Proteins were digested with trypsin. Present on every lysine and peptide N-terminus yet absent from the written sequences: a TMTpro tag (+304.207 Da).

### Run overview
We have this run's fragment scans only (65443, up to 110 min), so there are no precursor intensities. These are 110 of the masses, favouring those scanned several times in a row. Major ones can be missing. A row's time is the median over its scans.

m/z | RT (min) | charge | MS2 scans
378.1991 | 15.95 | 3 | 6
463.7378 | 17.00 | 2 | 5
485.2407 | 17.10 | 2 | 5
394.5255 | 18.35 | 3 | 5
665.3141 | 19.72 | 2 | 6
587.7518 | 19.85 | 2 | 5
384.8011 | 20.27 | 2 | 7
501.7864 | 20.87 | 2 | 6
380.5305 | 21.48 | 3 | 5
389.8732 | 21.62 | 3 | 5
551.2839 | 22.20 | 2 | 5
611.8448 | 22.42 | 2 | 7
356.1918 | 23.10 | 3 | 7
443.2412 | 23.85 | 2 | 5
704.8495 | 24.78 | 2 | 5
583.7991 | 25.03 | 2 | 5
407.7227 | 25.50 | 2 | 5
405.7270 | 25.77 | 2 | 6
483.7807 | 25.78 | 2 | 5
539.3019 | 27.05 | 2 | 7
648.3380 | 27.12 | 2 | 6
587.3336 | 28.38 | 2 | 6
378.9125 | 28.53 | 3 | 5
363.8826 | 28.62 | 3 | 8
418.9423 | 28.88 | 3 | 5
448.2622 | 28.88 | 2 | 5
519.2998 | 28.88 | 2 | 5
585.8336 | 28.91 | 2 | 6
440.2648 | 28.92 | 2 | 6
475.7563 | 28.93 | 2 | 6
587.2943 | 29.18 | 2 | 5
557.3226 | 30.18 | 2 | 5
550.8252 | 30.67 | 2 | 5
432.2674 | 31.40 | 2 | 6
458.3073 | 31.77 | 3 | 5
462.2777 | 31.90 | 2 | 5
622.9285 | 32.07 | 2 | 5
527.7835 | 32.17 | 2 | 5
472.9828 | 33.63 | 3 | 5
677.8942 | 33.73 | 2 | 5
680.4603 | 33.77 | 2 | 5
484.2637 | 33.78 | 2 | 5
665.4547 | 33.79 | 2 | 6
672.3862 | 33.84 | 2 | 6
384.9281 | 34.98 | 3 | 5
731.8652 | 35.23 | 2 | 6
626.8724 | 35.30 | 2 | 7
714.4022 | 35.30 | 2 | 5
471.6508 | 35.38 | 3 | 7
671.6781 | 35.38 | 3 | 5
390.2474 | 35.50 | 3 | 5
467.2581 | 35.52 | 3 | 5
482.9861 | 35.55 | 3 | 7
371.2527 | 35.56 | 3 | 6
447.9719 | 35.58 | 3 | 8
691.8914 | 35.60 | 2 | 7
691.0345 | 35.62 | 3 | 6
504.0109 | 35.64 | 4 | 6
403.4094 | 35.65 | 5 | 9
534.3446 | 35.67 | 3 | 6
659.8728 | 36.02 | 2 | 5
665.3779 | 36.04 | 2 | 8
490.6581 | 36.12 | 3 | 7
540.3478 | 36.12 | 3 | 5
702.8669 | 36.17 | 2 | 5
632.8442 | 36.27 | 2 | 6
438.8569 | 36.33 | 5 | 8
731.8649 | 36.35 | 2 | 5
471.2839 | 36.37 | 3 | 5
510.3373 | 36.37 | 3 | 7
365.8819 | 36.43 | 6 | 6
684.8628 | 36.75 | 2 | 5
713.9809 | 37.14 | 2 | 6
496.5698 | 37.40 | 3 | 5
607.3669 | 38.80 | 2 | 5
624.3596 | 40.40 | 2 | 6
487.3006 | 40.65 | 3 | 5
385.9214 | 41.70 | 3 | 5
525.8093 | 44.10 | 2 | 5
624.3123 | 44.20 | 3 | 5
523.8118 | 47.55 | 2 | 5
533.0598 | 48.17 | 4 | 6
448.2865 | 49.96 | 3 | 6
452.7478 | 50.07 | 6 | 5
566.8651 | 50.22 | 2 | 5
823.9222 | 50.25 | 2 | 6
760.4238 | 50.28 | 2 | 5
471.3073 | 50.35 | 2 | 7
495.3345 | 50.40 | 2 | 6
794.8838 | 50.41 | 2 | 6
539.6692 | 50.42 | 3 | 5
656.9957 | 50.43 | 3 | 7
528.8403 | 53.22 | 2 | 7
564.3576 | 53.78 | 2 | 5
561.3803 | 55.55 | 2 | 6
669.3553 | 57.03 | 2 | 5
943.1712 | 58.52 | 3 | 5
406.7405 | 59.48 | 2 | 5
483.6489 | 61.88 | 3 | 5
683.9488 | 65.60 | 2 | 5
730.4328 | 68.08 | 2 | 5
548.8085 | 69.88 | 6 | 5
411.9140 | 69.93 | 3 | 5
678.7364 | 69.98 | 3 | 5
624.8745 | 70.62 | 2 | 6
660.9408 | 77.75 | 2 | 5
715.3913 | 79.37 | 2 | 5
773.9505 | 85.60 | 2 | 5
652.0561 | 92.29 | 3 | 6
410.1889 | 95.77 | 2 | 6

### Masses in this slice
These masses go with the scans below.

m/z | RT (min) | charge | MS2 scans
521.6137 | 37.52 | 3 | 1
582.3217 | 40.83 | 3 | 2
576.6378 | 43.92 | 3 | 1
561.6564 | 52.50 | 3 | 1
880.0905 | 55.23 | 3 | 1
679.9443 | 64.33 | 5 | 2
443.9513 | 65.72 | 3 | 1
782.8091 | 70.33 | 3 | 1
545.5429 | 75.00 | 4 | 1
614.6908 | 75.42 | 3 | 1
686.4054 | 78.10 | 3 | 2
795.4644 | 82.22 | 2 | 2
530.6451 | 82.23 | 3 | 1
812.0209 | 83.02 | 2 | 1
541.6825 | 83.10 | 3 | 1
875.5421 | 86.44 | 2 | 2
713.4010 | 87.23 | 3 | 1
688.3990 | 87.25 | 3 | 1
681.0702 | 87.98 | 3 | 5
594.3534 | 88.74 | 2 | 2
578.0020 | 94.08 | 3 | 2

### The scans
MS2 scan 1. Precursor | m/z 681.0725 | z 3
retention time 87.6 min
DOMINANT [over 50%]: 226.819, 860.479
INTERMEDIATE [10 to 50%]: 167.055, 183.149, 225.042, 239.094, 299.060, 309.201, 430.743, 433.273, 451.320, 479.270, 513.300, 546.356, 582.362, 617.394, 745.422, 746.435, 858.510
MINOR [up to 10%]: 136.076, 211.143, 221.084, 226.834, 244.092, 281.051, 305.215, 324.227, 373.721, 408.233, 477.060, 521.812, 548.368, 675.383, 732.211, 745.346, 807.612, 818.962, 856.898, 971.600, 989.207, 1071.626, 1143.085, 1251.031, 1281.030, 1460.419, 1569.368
First choice: QIAENPILLYMK (confidence 99%)
Matched peaks: {"Y immonium": 136.076, "internal PI-CO": 183.149, "internal PI": 211.143, "internal EN": 244.092, "tag ion": 305.215, "internal PIL": 324.227, "b1": 433.273, "y1": 451.320, "b2": 546.356, "y2": 582.362, "b3": 617.394, "y3": 745.422, "b4": 746.435, "y4": 858.510, "b5": 860.479, "y5": 971.600}

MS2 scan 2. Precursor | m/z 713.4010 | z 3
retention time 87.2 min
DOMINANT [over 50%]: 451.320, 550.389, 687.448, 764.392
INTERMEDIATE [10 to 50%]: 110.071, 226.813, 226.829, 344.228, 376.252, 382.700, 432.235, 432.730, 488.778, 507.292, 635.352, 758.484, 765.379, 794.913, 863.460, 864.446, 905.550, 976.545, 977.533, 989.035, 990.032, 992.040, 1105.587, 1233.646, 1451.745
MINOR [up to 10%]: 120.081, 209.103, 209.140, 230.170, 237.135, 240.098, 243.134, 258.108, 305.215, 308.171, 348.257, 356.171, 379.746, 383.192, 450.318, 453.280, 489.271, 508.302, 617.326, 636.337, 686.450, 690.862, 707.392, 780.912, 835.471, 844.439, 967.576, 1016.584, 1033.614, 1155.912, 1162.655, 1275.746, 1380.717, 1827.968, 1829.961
First choice: TPRVFQSYM(ox)GSLK (confidence 90%)
Matched peaks: {"F immonium": 120.081, "tag ion": 305.215, "b4²⁺": 379.746, "y1": 451.320, "b5²⁺": 453.280, "b6-H2O²⁺": 508.302, "y8²⁺": 617.326, "y9²⁺": 690.862, "precursor-H2O³⁺": 707.392, "b4": 758.484, "b12²⁺": 844.439, "b5": 905.550, "b6-NH3": 1016.584, "b6": 1033.614, "y7": 1105.587, "y8": 1233.646, "y9": 1380.717}

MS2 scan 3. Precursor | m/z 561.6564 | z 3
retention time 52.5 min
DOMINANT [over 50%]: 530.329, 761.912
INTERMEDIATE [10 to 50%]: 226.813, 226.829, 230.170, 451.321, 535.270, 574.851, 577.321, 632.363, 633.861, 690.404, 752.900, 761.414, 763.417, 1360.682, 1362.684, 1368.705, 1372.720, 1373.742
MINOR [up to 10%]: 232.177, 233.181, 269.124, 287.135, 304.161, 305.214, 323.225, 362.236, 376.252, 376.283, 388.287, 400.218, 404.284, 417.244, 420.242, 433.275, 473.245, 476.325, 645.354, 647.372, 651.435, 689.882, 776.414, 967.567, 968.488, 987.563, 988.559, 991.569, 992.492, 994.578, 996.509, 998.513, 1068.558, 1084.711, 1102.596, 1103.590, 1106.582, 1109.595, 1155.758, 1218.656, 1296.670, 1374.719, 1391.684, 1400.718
First choice: DDAKDLIER (confidence 99%)
Matched peaks: {"y2-NH3": 287.135, "y2": 304.161, "tag ion": 305.214, "y3-NH3": 400.218, "y3": 417.244, "b1": 420.242, "y4": 530.329, "b2": 535.270, "y7²⁺": 574.851, "b5²⁺": 577.321, "y8²⁺": 632.363, "b6²⁺": 633.861, "y5": 645.354, "b7²⁺": 690.404}

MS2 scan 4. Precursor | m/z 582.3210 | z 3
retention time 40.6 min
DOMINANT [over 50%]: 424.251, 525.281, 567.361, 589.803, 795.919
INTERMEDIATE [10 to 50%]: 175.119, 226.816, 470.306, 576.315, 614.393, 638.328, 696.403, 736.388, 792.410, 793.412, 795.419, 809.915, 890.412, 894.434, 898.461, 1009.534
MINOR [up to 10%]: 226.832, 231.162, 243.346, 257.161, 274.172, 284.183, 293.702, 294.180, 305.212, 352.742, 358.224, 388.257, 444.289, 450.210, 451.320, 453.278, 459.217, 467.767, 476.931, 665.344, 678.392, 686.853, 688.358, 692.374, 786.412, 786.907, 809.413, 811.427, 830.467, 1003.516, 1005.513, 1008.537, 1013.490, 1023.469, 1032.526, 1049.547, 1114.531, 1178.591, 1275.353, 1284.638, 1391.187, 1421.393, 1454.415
First choice: RAVTDSDEPPVVR (confidence 99%)
Matched peaks: {"y1": 175.119, "b1²⁺": 231.162, "y2-NH3": 257.161, "y5²⁺": 284.183, "internal PPV": 294.180, "tag ion": 305.212, "b4-NH3²⁺": 358.224, "b5²⁺": 424.251, "y4-NH3": 453.278, "b6²⁺": 467.767, "y4": 470.306, "b7²⁺": 525.281, "y5": 567.361, "precursor-H2O³⁺": 576.315, "b8²⁺": 589.803, "b3-NH3": 614.393, "b9²⁺": 638.328, "y6-H2O": 678.392, "b10²⁺": 686.853, "y6": 696.403, "b11²⁺": 736.388, "y7-H2O": 793.412, "y7": 811.427, "b5-NH3": 830.467, "y8": 898.461, "y9": 1013.490, "b7-NH3": 1032.526, "b7": 1049.547, "y10": 1114.531, "b8": 1178.591, "y12": 1284.638}

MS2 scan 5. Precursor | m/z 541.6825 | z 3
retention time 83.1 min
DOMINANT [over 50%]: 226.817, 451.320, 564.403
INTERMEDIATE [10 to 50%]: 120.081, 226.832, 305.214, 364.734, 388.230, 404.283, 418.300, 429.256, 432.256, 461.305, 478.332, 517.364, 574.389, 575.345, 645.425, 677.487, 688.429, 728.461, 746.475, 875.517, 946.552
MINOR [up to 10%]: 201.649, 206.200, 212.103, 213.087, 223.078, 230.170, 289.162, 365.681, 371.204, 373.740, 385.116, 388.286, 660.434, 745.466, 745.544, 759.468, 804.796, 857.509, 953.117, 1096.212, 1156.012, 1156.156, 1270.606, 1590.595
First choice: LVGATEALLK (confidence 99%)
Matched peaks: {"tag ion": 305.214, "b1": 418.300, "y1": 451.320, "b2": 517.364, "y2": 564.403, "b3": 574.389, "b4": 645.425, "y3": 677.487, "b5-H2O": 728.461, "b5": 746.475, "b6-H2O": 857.509, "b6": 875.517, "b7": 946.552}

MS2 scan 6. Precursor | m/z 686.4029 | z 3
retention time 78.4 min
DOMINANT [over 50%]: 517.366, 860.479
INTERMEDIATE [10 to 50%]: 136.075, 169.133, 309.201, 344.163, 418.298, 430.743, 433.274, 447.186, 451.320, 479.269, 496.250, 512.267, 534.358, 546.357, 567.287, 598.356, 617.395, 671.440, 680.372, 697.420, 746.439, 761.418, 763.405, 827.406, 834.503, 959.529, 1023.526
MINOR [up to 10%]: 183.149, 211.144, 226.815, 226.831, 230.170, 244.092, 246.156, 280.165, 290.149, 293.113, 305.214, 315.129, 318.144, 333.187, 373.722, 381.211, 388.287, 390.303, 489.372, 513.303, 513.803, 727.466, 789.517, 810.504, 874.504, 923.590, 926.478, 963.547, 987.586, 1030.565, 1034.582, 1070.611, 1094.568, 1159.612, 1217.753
Against scan 1, this peptide measures about 15.99 Da heavier. Recurring here: that scan's b1, b2, b3, b4, b5 and y1. Moved by the same mass: scan 1's y2 to 598.356, y3 to 761.418, y4 to 874.504, y5 to 987.586.
First choice: QIAENPILLYM(ox)K (confidence 99%)
Matched peaks: {"Y immonium": 136.075, "tag ion": 305.214, "internal AEN": 315.129, "y3²⁺": 381.211, "b1": 433.274, "y1": 451.320, "y2-CH4SO": 534.358, "b2": 546.357, "y2": 598.356, "b3": 617.395, "y3-CH4SO": 697.420, "b4": 746.439, "y3": 761.418, "y4-CH4SO": 810.504, "b5": 860.479, "y4": 874.504, "y5-CH4SO": 923.590, "y5": 987.586, "b7": 1070.611}

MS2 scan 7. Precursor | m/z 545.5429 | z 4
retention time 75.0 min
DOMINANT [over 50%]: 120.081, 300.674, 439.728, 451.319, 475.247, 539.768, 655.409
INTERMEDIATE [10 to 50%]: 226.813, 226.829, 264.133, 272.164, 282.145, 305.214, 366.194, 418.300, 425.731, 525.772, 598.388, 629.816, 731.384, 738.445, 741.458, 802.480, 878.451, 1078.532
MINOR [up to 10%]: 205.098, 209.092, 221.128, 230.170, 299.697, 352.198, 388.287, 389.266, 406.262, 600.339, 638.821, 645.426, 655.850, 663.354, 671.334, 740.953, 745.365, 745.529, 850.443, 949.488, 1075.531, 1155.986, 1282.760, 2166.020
First choice: THGMFAEPTTFGFK (confidence 99%)
Matched peaks: {"F immonium": 120.081, "internal FG": 205.098, "b2²⁺": 272.164, "y2²⁺": 299.697, "b3²⁺": 300.674, "tag ion": 305.214, "b4²⁺": 366.194, "b1": 406.262, "b5²⁺": 439.728, "y1": 451.319, "b6²⁺": 475.247, "b7²⁺": 539.768, "y2": 598.388, "b3": 600.339, "b9-H2O²⁺": 629.816, "b9²⁺": 638.821, "y3": 655.409, "b4": 731.384, "y4": 802.480, "b5": 878.451, "b6": 949.488, "b7": 1078.532}

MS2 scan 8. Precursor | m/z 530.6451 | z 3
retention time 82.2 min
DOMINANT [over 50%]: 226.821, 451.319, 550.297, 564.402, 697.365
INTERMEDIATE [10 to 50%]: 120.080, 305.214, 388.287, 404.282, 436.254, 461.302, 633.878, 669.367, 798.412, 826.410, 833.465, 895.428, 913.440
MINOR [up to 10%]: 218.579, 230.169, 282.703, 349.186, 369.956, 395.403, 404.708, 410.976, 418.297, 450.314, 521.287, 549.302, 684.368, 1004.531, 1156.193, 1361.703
First choice: MGGFESILK (confidence 99%)
Matched peaks: {"F immonium": 120.080, "y2²⁺": 282.703, "tag ion": 305.214, "b1": 436.254, "y1": 451.319, "b3": 550.297, "y2": 564.402, "a4": 669.367, "b4": 697.365, "a5": 798.412, "b5": 826.410, "b6-H2O": 895.428, "b6": 913.440}

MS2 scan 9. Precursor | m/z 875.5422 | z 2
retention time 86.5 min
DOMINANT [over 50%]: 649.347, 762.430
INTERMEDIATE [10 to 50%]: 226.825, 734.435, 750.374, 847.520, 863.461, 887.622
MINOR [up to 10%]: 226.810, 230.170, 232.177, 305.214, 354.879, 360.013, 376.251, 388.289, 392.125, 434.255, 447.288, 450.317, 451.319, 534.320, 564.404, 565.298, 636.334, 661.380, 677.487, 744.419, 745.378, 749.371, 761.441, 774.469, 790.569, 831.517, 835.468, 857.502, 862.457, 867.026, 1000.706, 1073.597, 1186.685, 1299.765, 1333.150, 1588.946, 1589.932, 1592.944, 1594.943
First choice: EMANLPILLK (confidence 99%)
Matched peaks: {"tag ion": 305.214, "b1": 434.255, "y1": 451.319, "y2": 564.404, "b2": 565.298, "b3": 636.334, "y3": 677.487, "b4": 750.374, "y4": 790.569, "a5": 835.468, "b5": 863.461, "precursor-NH3²⁺": 867.026, "y5": 887.622, "y6": 1000.706, "b7": 1073.597, "b8": 1186.685, "b9": 1299.765}

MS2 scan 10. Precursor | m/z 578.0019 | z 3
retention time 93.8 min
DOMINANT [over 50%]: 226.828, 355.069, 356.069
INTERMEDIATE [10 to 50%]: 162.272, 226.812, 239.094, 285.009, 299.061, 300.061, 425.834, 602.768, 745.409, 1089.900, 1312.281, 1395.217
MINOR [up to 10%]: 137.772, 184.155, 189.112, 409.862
First choice: unknown

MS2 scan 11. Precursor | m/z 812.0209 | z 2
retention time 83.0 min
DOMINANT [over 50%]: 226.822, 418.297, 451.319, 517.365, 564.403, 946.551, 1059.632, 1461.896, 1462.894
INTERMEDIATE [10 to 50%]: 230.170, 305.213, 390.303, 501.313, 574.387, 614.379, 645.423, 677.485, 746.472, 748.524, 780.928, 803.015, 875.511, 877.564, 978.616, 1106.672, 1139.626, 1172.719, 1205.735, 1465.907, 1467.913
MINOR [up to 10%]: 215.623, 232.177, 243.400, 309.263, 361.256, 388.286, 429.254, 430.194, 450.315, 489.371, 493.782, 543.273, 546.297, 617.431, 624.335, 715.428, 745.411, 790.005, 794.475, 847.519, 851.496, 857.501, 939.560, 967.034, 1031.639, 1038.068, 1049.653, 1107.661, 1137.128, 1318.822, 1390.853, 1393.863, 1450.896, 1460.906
The same neutral mass as scan 5, in a different charge state and at about the same time. Shared peaks include that scan's b3, b4, b5, b6, b7, y1, y2 and y3.
First choice: LVGATEALLK (confidence 99%)
Matched peaks: {"tag ion": 305.213, "a1": 390.303, "b1": 418.297, "y1": 451.319, "a2": 489.371, "b2": 517.365, "y2": 564.403, "b3": 574.387, "a4": 617.431, "b4": 645.423, "y3": 677.485, "b5": 746.472, "y4": 748.524, "precursor-H2O²⁺": 803.015, "a6": 847.519, "b6-H2O": 857.501, "b6": 875.511, "y5": 877.564, "b7": 946.551, "y6": 978.616, "y7-H2O": 1031.639, "y7": 1049.653, "b8": 1059.632, "y8": 1106.672, "b9": 1172.719, "y9": 1205.735}

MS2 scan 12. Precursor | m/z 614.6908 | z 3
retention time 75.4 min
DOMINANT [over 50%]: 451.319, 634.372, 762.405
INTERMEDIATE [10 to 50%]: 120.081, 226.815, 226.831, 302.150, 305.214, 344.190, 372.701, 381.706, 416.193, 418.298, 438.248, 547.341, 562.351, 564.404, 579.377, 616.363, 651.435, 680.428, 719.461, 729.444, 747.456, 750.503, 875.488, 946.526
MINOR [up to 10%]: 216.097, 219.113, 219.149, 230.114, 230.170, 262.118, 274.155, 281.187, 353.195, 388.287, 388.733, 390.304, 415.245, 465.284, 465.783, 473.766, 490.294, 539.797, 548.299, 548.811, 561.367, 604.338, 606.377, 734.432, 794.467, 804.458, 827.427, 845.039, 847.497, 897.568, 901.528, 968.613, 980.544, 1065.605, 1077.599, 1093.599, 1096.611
First choice: LESIPGFNTQK (confidence 99%)
Matched peaks: {"F immonium": 120.081, "internal NT": 216.097, "internal TQ": 230.114, "internal FN": 262.118, "internal PGF": 302.150, "tag ion": 305.214, "y4-H2O²⁺": 388.733, "a1": 390.304, "internal PGFN": 416.193, "b1": 418.298, "y1": 451.319, "y7-NH3²⁺": 539.797, "b2": 547.341, "y2-H2O": 561.367, "y2-NH3": 562.351, "y2": 579.377, "a3": 606.377, "b3-H2O": 616.363, "b3": 634.372, "y3": 680.428, "a4": 719.461, "b4-H2O": 729.444, "b4": 747.456, "y4": 794.467, "b6": 901.528, "y6-H2O": 980.544, "y7-H2O": 1077.599}
Looks chimeric with: GQNTGIAFVSLK, charge 3, m/z 615.04; its peaks: b2 490.294, y2 564.404, b3 604.338, y3 651.435, y4 750.503, b5 762.405, b6 875.488, y5 897.568, b7 946.526, y6 968.613, b8 1093.599

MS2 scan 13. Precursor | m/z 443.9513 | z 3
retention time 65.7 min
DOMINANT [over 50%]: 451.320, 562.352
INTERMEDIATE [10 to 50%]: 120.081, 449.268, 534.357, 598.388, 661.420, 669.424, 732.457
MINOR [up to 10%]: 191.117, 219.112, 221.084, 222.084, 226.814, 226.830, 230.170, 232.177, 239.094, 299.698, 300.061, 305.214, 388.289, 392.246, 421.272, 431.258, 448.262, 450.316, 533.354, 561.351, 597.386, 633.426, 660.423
First choice: SGIVAFK (confidence 99%)
Matched peaks: {"F immonium": 120.081, "internal AF-CO": 191.117, "internal AF": 219.112, "y2²⁺": 299.698, "tag ion": 305.214, "b1": 392.246, "a2": 421.272, "b2-H2O": 431.258, "b2": 449.268, "y1": 451.320, "a3": 534.357, "b3": 562.352, "y2": 598.388, "a4": 633.426, "b4": 661.420, "y3": 669.424, "b5": 732.457}

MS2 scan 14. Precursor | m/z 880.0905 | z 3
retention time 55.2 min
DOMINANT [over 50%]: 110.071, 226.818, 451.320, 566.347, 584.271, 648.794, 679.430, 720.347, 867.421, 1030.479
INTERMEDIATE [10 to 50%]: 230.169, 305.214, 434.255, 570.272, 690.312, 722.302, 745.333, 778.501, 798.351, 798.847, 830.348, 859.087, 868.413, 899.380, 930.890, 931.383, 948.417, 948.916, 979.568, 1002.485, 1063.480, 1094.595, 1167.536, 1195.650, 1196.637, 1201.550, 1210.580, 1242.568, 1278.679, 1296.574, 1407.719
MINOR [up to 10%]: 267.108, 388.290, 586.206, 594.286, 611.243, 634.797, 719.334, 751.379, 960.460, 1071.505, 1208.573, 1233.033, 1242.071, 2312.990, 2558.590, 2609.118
First choice: EGNDFYHEM(ox)TDSNVIDK (confidence 99%)
Matched peaks: {"H immonium": 110.071, "internal HE": 267.108, "tag ion": 305.214, "b1": 434.255, "y1": 451.320, "y2": 566.347, "b7²⁺": 584.271, "b8²⁺": 648.794, "y3": 679.430, "b4": 720.347, "b9²⁺": 722.302, "y4": 778.501, "b11²⁺": 830.348, "b5": 867.421, "b13²⁺": 930.890, "y6": 979.568, "a6": 1002.485, "b6": 1030.479, "y7": 1094.595, "b7": 1167.536, "y8": 1195.650, "y9-CH4SO": 1278.679, "b8": 1296.574, "y10-CH4SO": 1407.719}

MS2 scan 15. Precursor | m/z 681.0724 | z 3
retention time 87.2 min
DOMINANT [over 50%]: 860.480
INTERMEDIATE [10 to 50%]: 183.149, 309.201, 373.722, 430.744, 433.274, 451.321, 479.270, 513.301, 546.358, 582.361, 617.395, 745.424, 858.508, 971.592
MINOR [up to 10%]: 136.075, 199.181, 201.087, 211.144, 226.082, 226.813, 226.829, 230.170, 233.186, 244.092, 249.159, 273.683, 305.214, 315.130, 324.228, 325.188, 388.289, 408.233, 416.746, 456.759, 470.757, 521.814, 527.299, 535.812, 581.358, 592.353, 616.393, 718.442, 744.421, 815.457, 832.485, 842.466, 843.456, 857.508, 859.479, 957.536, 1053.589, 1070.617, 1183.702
The same precursor as scan 1 and at about the same time. Shared peaks include scan 1's b2, b3, b5, y1, y2, y3, y4 and y5.
First choice: QIAENPILLYMK (confidence 99%)
Matched peaks: {"Y immonium": 136.075, "internal PI-CO": 183.149, "internal AE": 201.087, "internal PI": 211.144, "internal EN-H2O": 226.082, "internal EN": 244.092, "tag ion": 305.214, "internal AEN": 315.130, "internal PIL": 324.228, "internal NPI": 325.188, "b1": 433.274, "y1": 451.321, "b2": 546.358, "y2": 582.361, "b3": 617.395, "y3": 745.424, "a5": 832.485, "b5-H2O": 842.466, "b5-NH3": 843.456, "y4": 858.508, "b5": 860.480, "b6": 957.536, "y5": 971.592, "b7-NH3": 1053.589, "b7": 1070.617, "b8": 1183.702}

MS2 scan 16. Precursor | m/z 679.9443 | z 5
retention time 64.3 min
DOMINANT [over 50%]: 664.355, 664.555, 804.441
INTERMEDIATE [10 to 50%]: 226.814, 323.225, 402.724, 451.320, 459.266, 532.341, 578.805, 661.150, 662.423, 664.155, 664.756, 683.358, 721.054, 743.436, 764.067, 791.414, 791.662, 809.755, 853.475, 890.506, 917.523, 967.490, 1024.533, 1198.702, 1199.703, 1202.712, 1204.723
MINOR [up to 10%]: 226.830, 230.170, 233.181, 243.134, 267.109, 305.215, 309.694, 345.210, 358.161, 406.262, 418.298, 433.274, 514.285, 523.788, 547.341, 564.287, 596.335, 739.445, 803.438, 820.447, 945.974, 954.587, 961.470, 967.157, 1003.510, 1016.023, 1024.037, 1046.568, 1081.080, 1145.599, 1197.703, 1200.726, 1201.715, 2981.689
First choice: unassigned

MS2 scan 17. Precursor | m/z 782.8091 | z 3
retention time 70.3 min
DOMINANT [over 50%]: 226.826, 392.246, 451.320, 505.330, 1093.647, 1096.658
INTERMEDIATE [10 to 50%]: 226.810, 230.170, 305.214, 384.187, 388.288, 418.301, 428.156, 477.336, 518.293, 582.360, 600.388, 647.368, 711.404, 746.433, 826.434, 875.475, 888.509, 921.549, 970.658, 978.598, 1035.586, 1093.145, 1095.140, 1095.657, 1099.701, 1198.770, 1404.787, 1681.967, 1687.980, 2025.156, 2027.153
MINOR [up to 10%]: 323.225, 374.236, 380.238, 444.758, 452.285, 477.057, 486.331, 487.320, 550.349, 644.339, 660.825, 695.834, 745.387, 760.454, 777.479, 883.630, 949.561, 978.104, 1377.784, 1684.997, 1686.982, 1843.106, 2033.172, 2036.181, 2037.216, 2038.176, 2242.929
First choice: SIPTGQFLVESKK (confidence 99%)
Matched peaks: {"tag ion": 305.214, "internal PTGQ": 384.187, "b1": 392.246, "y1": 451.320, "a2": 477.336, "b2-H2O": 487.320, "b2": 505.330, "y4²⁺": 550.349, "internal PTGQFL": 644.339, "b5": 760.454, "y2": 883.630, "b6": 888.509, "y11²⁺": 921.549, "y3": 970.658, "y12²⁺": 978.104, "y12²⁺ isotope": 978.598, "b7": 1035.586, "y4": 1099.701, "y5": 1198.770}

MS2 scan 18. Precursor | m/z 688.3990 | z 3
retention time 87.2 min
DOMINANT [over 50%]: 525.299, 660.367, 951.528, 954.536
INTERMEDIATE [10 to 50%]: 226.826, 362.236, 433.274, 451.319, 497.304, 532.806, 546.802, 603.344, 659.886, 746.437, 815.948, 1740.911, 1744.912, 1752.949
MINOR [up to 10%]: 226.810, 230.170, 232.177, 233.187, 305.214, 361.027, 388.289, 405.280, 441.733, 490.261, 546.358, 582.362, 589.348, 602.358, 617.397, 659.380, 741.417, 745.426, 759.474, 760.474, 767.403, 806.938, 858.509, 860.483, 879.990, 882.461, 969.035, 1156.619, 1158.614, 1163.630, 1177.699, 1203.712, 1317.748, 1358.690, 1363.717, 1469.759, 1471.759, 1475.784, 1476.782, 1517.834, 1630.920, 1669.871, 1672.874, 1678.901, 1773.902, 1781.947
First choice: no confident match

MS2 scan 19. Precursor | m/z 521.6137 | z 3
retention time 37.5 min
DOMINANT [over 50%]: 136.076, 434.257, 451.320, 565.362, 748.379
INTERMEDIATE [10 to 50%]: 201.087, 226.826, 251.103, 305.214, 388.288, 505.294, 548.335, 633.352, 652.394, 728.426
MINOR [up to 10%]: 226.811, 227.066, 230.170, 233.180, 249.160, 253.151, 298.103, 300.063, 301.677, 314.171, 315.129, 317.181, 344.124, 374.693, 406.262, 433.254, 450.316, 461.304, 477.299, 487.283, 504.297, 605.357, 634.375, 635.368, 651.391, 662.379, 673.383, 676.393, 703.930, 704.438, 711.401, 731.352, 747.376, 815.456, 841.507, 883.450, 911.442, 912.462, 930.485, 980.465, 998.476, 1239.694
First choice: EAQDYSNK (confidence 99%)
Matched peaks: {"Y immonium": 136.076, "internal YS": 251.103, "tag ion": 305.214, "internal AQD": 315.129, "a1": 406.262, "b1": 434.257, "y1": 451.320, "a2": 477.299, "b2-H2O": 487.283, "b2": 505.294, "y2-NH3": 548.335, "y2": 565.362, "a3": 605.357, "b3": 633.352, "y3-NH3": 635.368, "y3": 652.394, "b4-NH3": 731.352, "b4": 748.379, "y4": 815.456, "a5": 883.450, "b5": 911.442, "y5": 930.485, "b6-H2O": 980.465, "b6": 998.476}

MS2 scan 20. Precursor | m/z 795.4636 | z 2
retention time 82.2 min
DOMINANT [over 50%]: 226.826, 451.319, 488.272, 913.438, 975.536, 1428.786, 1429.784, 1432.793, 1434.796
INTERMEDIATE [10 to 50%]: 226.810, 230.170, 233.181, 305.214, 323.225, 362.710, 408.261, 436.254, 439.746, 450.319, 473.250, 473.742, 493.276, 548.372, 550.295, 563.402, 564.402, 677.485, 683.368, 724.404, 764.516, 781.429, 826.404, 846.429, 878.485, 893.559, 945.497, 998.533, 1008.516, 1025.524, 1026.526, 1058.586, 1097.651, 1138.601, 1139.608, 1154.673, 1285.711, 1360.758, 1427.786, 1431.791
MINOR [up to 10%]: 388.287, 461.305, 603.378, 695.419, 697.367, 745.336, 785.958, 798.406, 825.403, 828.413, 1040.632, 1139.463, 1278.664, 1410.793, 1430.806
The same neutral mass as scan 8, in a different charge state and at about the same time. Recurring here: scan 8's b1, b3, b4, b5, b6, y1 and y2.
First choice: MGGFESILK (confidence 99%)
Matched peaks: {"tag ion": 305.214, "a1": 408.261, "b1": 436.254, "y1": 451.319, "b2": 493.276, "b3": 550.295, "y2": 564.402, "y3": 677.485, "b4": 697.367, "y4": 764.516, "b5": 826.404, "y5": 893.559, "b6": 913.438, "a7": 998.533, "b7-H2O": 1008.516, "b7": 1026.526, "y6": 1040.632, "y7": 1097.651, "b8": 1139.608, "y8": 1154.673}

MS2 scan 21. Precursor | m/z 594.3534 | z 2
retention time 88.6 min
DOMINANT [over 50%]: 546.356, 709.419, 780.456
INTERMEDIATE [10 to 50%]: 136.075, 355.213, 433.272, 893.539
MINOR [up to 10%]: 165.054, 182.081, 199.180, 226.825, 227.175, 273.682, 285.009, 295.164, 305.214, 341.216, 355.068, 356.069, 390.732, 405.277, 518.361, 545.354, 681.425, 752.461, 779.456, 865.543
First choice: QLYALLY (confidence 99%)
Matched peaks: {"Y immonium": 136.075, "y1": 182.081, "internal LL-CO": 199.180, "internal LL": 227.175, "y2": 295.164, "tag ion": 305.214, "a1": 405.277, "b1": 433.272, "a2": 518.361, "b2": 546.356, "a3": 681.425, "b3": 709.419, "a4": 752.461, "b4": 780.456, "a5": 865.543, "b5": 893.539}

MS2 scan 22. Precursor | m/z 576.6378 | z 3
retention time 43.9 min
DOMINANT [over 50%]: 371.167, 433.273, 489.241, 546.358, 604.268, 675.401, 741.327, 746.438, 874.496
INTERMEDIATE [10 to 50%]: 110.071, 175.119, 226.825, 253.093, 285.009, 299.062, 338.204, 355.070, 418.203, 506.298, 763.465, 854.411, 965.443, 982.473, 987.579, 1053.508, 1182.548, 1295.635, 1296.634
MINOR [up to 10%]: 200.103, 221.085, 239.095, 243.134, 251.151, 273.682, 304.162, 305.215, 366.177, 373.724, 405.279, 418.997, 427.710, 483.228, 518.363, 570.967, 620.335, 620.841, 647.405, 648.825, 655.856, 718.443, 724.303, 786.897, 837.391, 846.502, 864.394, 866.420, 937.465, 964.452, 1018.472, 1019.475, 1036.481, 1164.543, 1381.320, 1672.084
First choice: QLEAQLHDANER (confidence 99%)
Matched peaks: {"H immonium": 110.071, "y1": 175.119, "internal AQ": 200.103, "internal LE": 243.134, "internal LH": 251.151, "internal HD": 253.093, "y2": 304.162, "tag ion": 305.215, "internal LHD": 366.177, "y6²⁺": 371.167, "a1": 405.279, "y3": 418.203, "y7²⁺": 427.710, "b1": 433.273, "y8-NH3²⁺": 483.228, "y4": 489.241, "a2": 518.363, "b2": 546.358, "precursor-NH3³⁺": 570.967, "y5": 604.268, "b8²⁺": 620.335, "b8²⁺ isotope": 620.841, "a3": 647.405, "b9²⁺": 655.856, "b3": 675.401, "a4": 718.443, "y6-NH3": 724.303, "y6": 741.327, "b4": 746.438, "y7-NH3": 837.391, "a5": 846.502, "y7": 854.411, "b5": 874.496, "y8-H2O": 964.452, "y8-NH3": 965.443, "y8": 982.473, "b6": 987.579, "y9-NH3": 1036.481, "y9": 1053.508, "y10-H2O": 1164.543, "y10": 1182.548, "y11": 1295.635, "y11 isotope": 1296.634}

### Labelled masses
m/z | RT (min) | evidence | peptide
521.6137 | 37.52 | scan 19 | EAQDYSNK
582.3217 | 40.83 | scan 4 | RAVTDSDEPPVVR
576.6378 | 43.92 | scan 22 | QLEAQLHDANER
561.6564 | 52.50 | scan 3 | DDAKDLIER
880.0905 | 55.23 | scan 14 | EGNDFYHEM(ox)TDSNVIDK
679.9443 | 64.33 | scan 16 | unassigned
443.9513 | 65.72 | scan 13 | SGIVAFK
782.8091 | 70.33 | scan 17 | SIPTGQFLVESKK
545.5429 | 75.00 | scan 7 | THGMFAEPTTFGFK
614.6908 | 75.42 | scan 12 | LESIPGFNTQK
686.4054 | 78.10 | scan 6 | QIAENPILLYM(ox)K
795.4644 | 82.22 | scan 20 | MGGFESILK
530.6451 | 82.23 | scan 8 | MGGFESILK
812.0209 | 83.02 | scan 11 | LVGATEALLK
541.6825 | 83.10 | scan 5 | LVGATEALLK
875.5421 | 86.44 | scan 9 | EMANLPILLK
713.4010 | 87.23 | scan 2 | TPRVFQSYM(ox)GSLK
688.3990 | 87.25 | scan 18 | unassigned
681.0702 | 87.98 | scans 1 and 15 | QIAENPILLYMK
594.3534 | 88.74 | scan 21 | QLYALLY
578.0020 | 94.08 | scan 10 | unassigned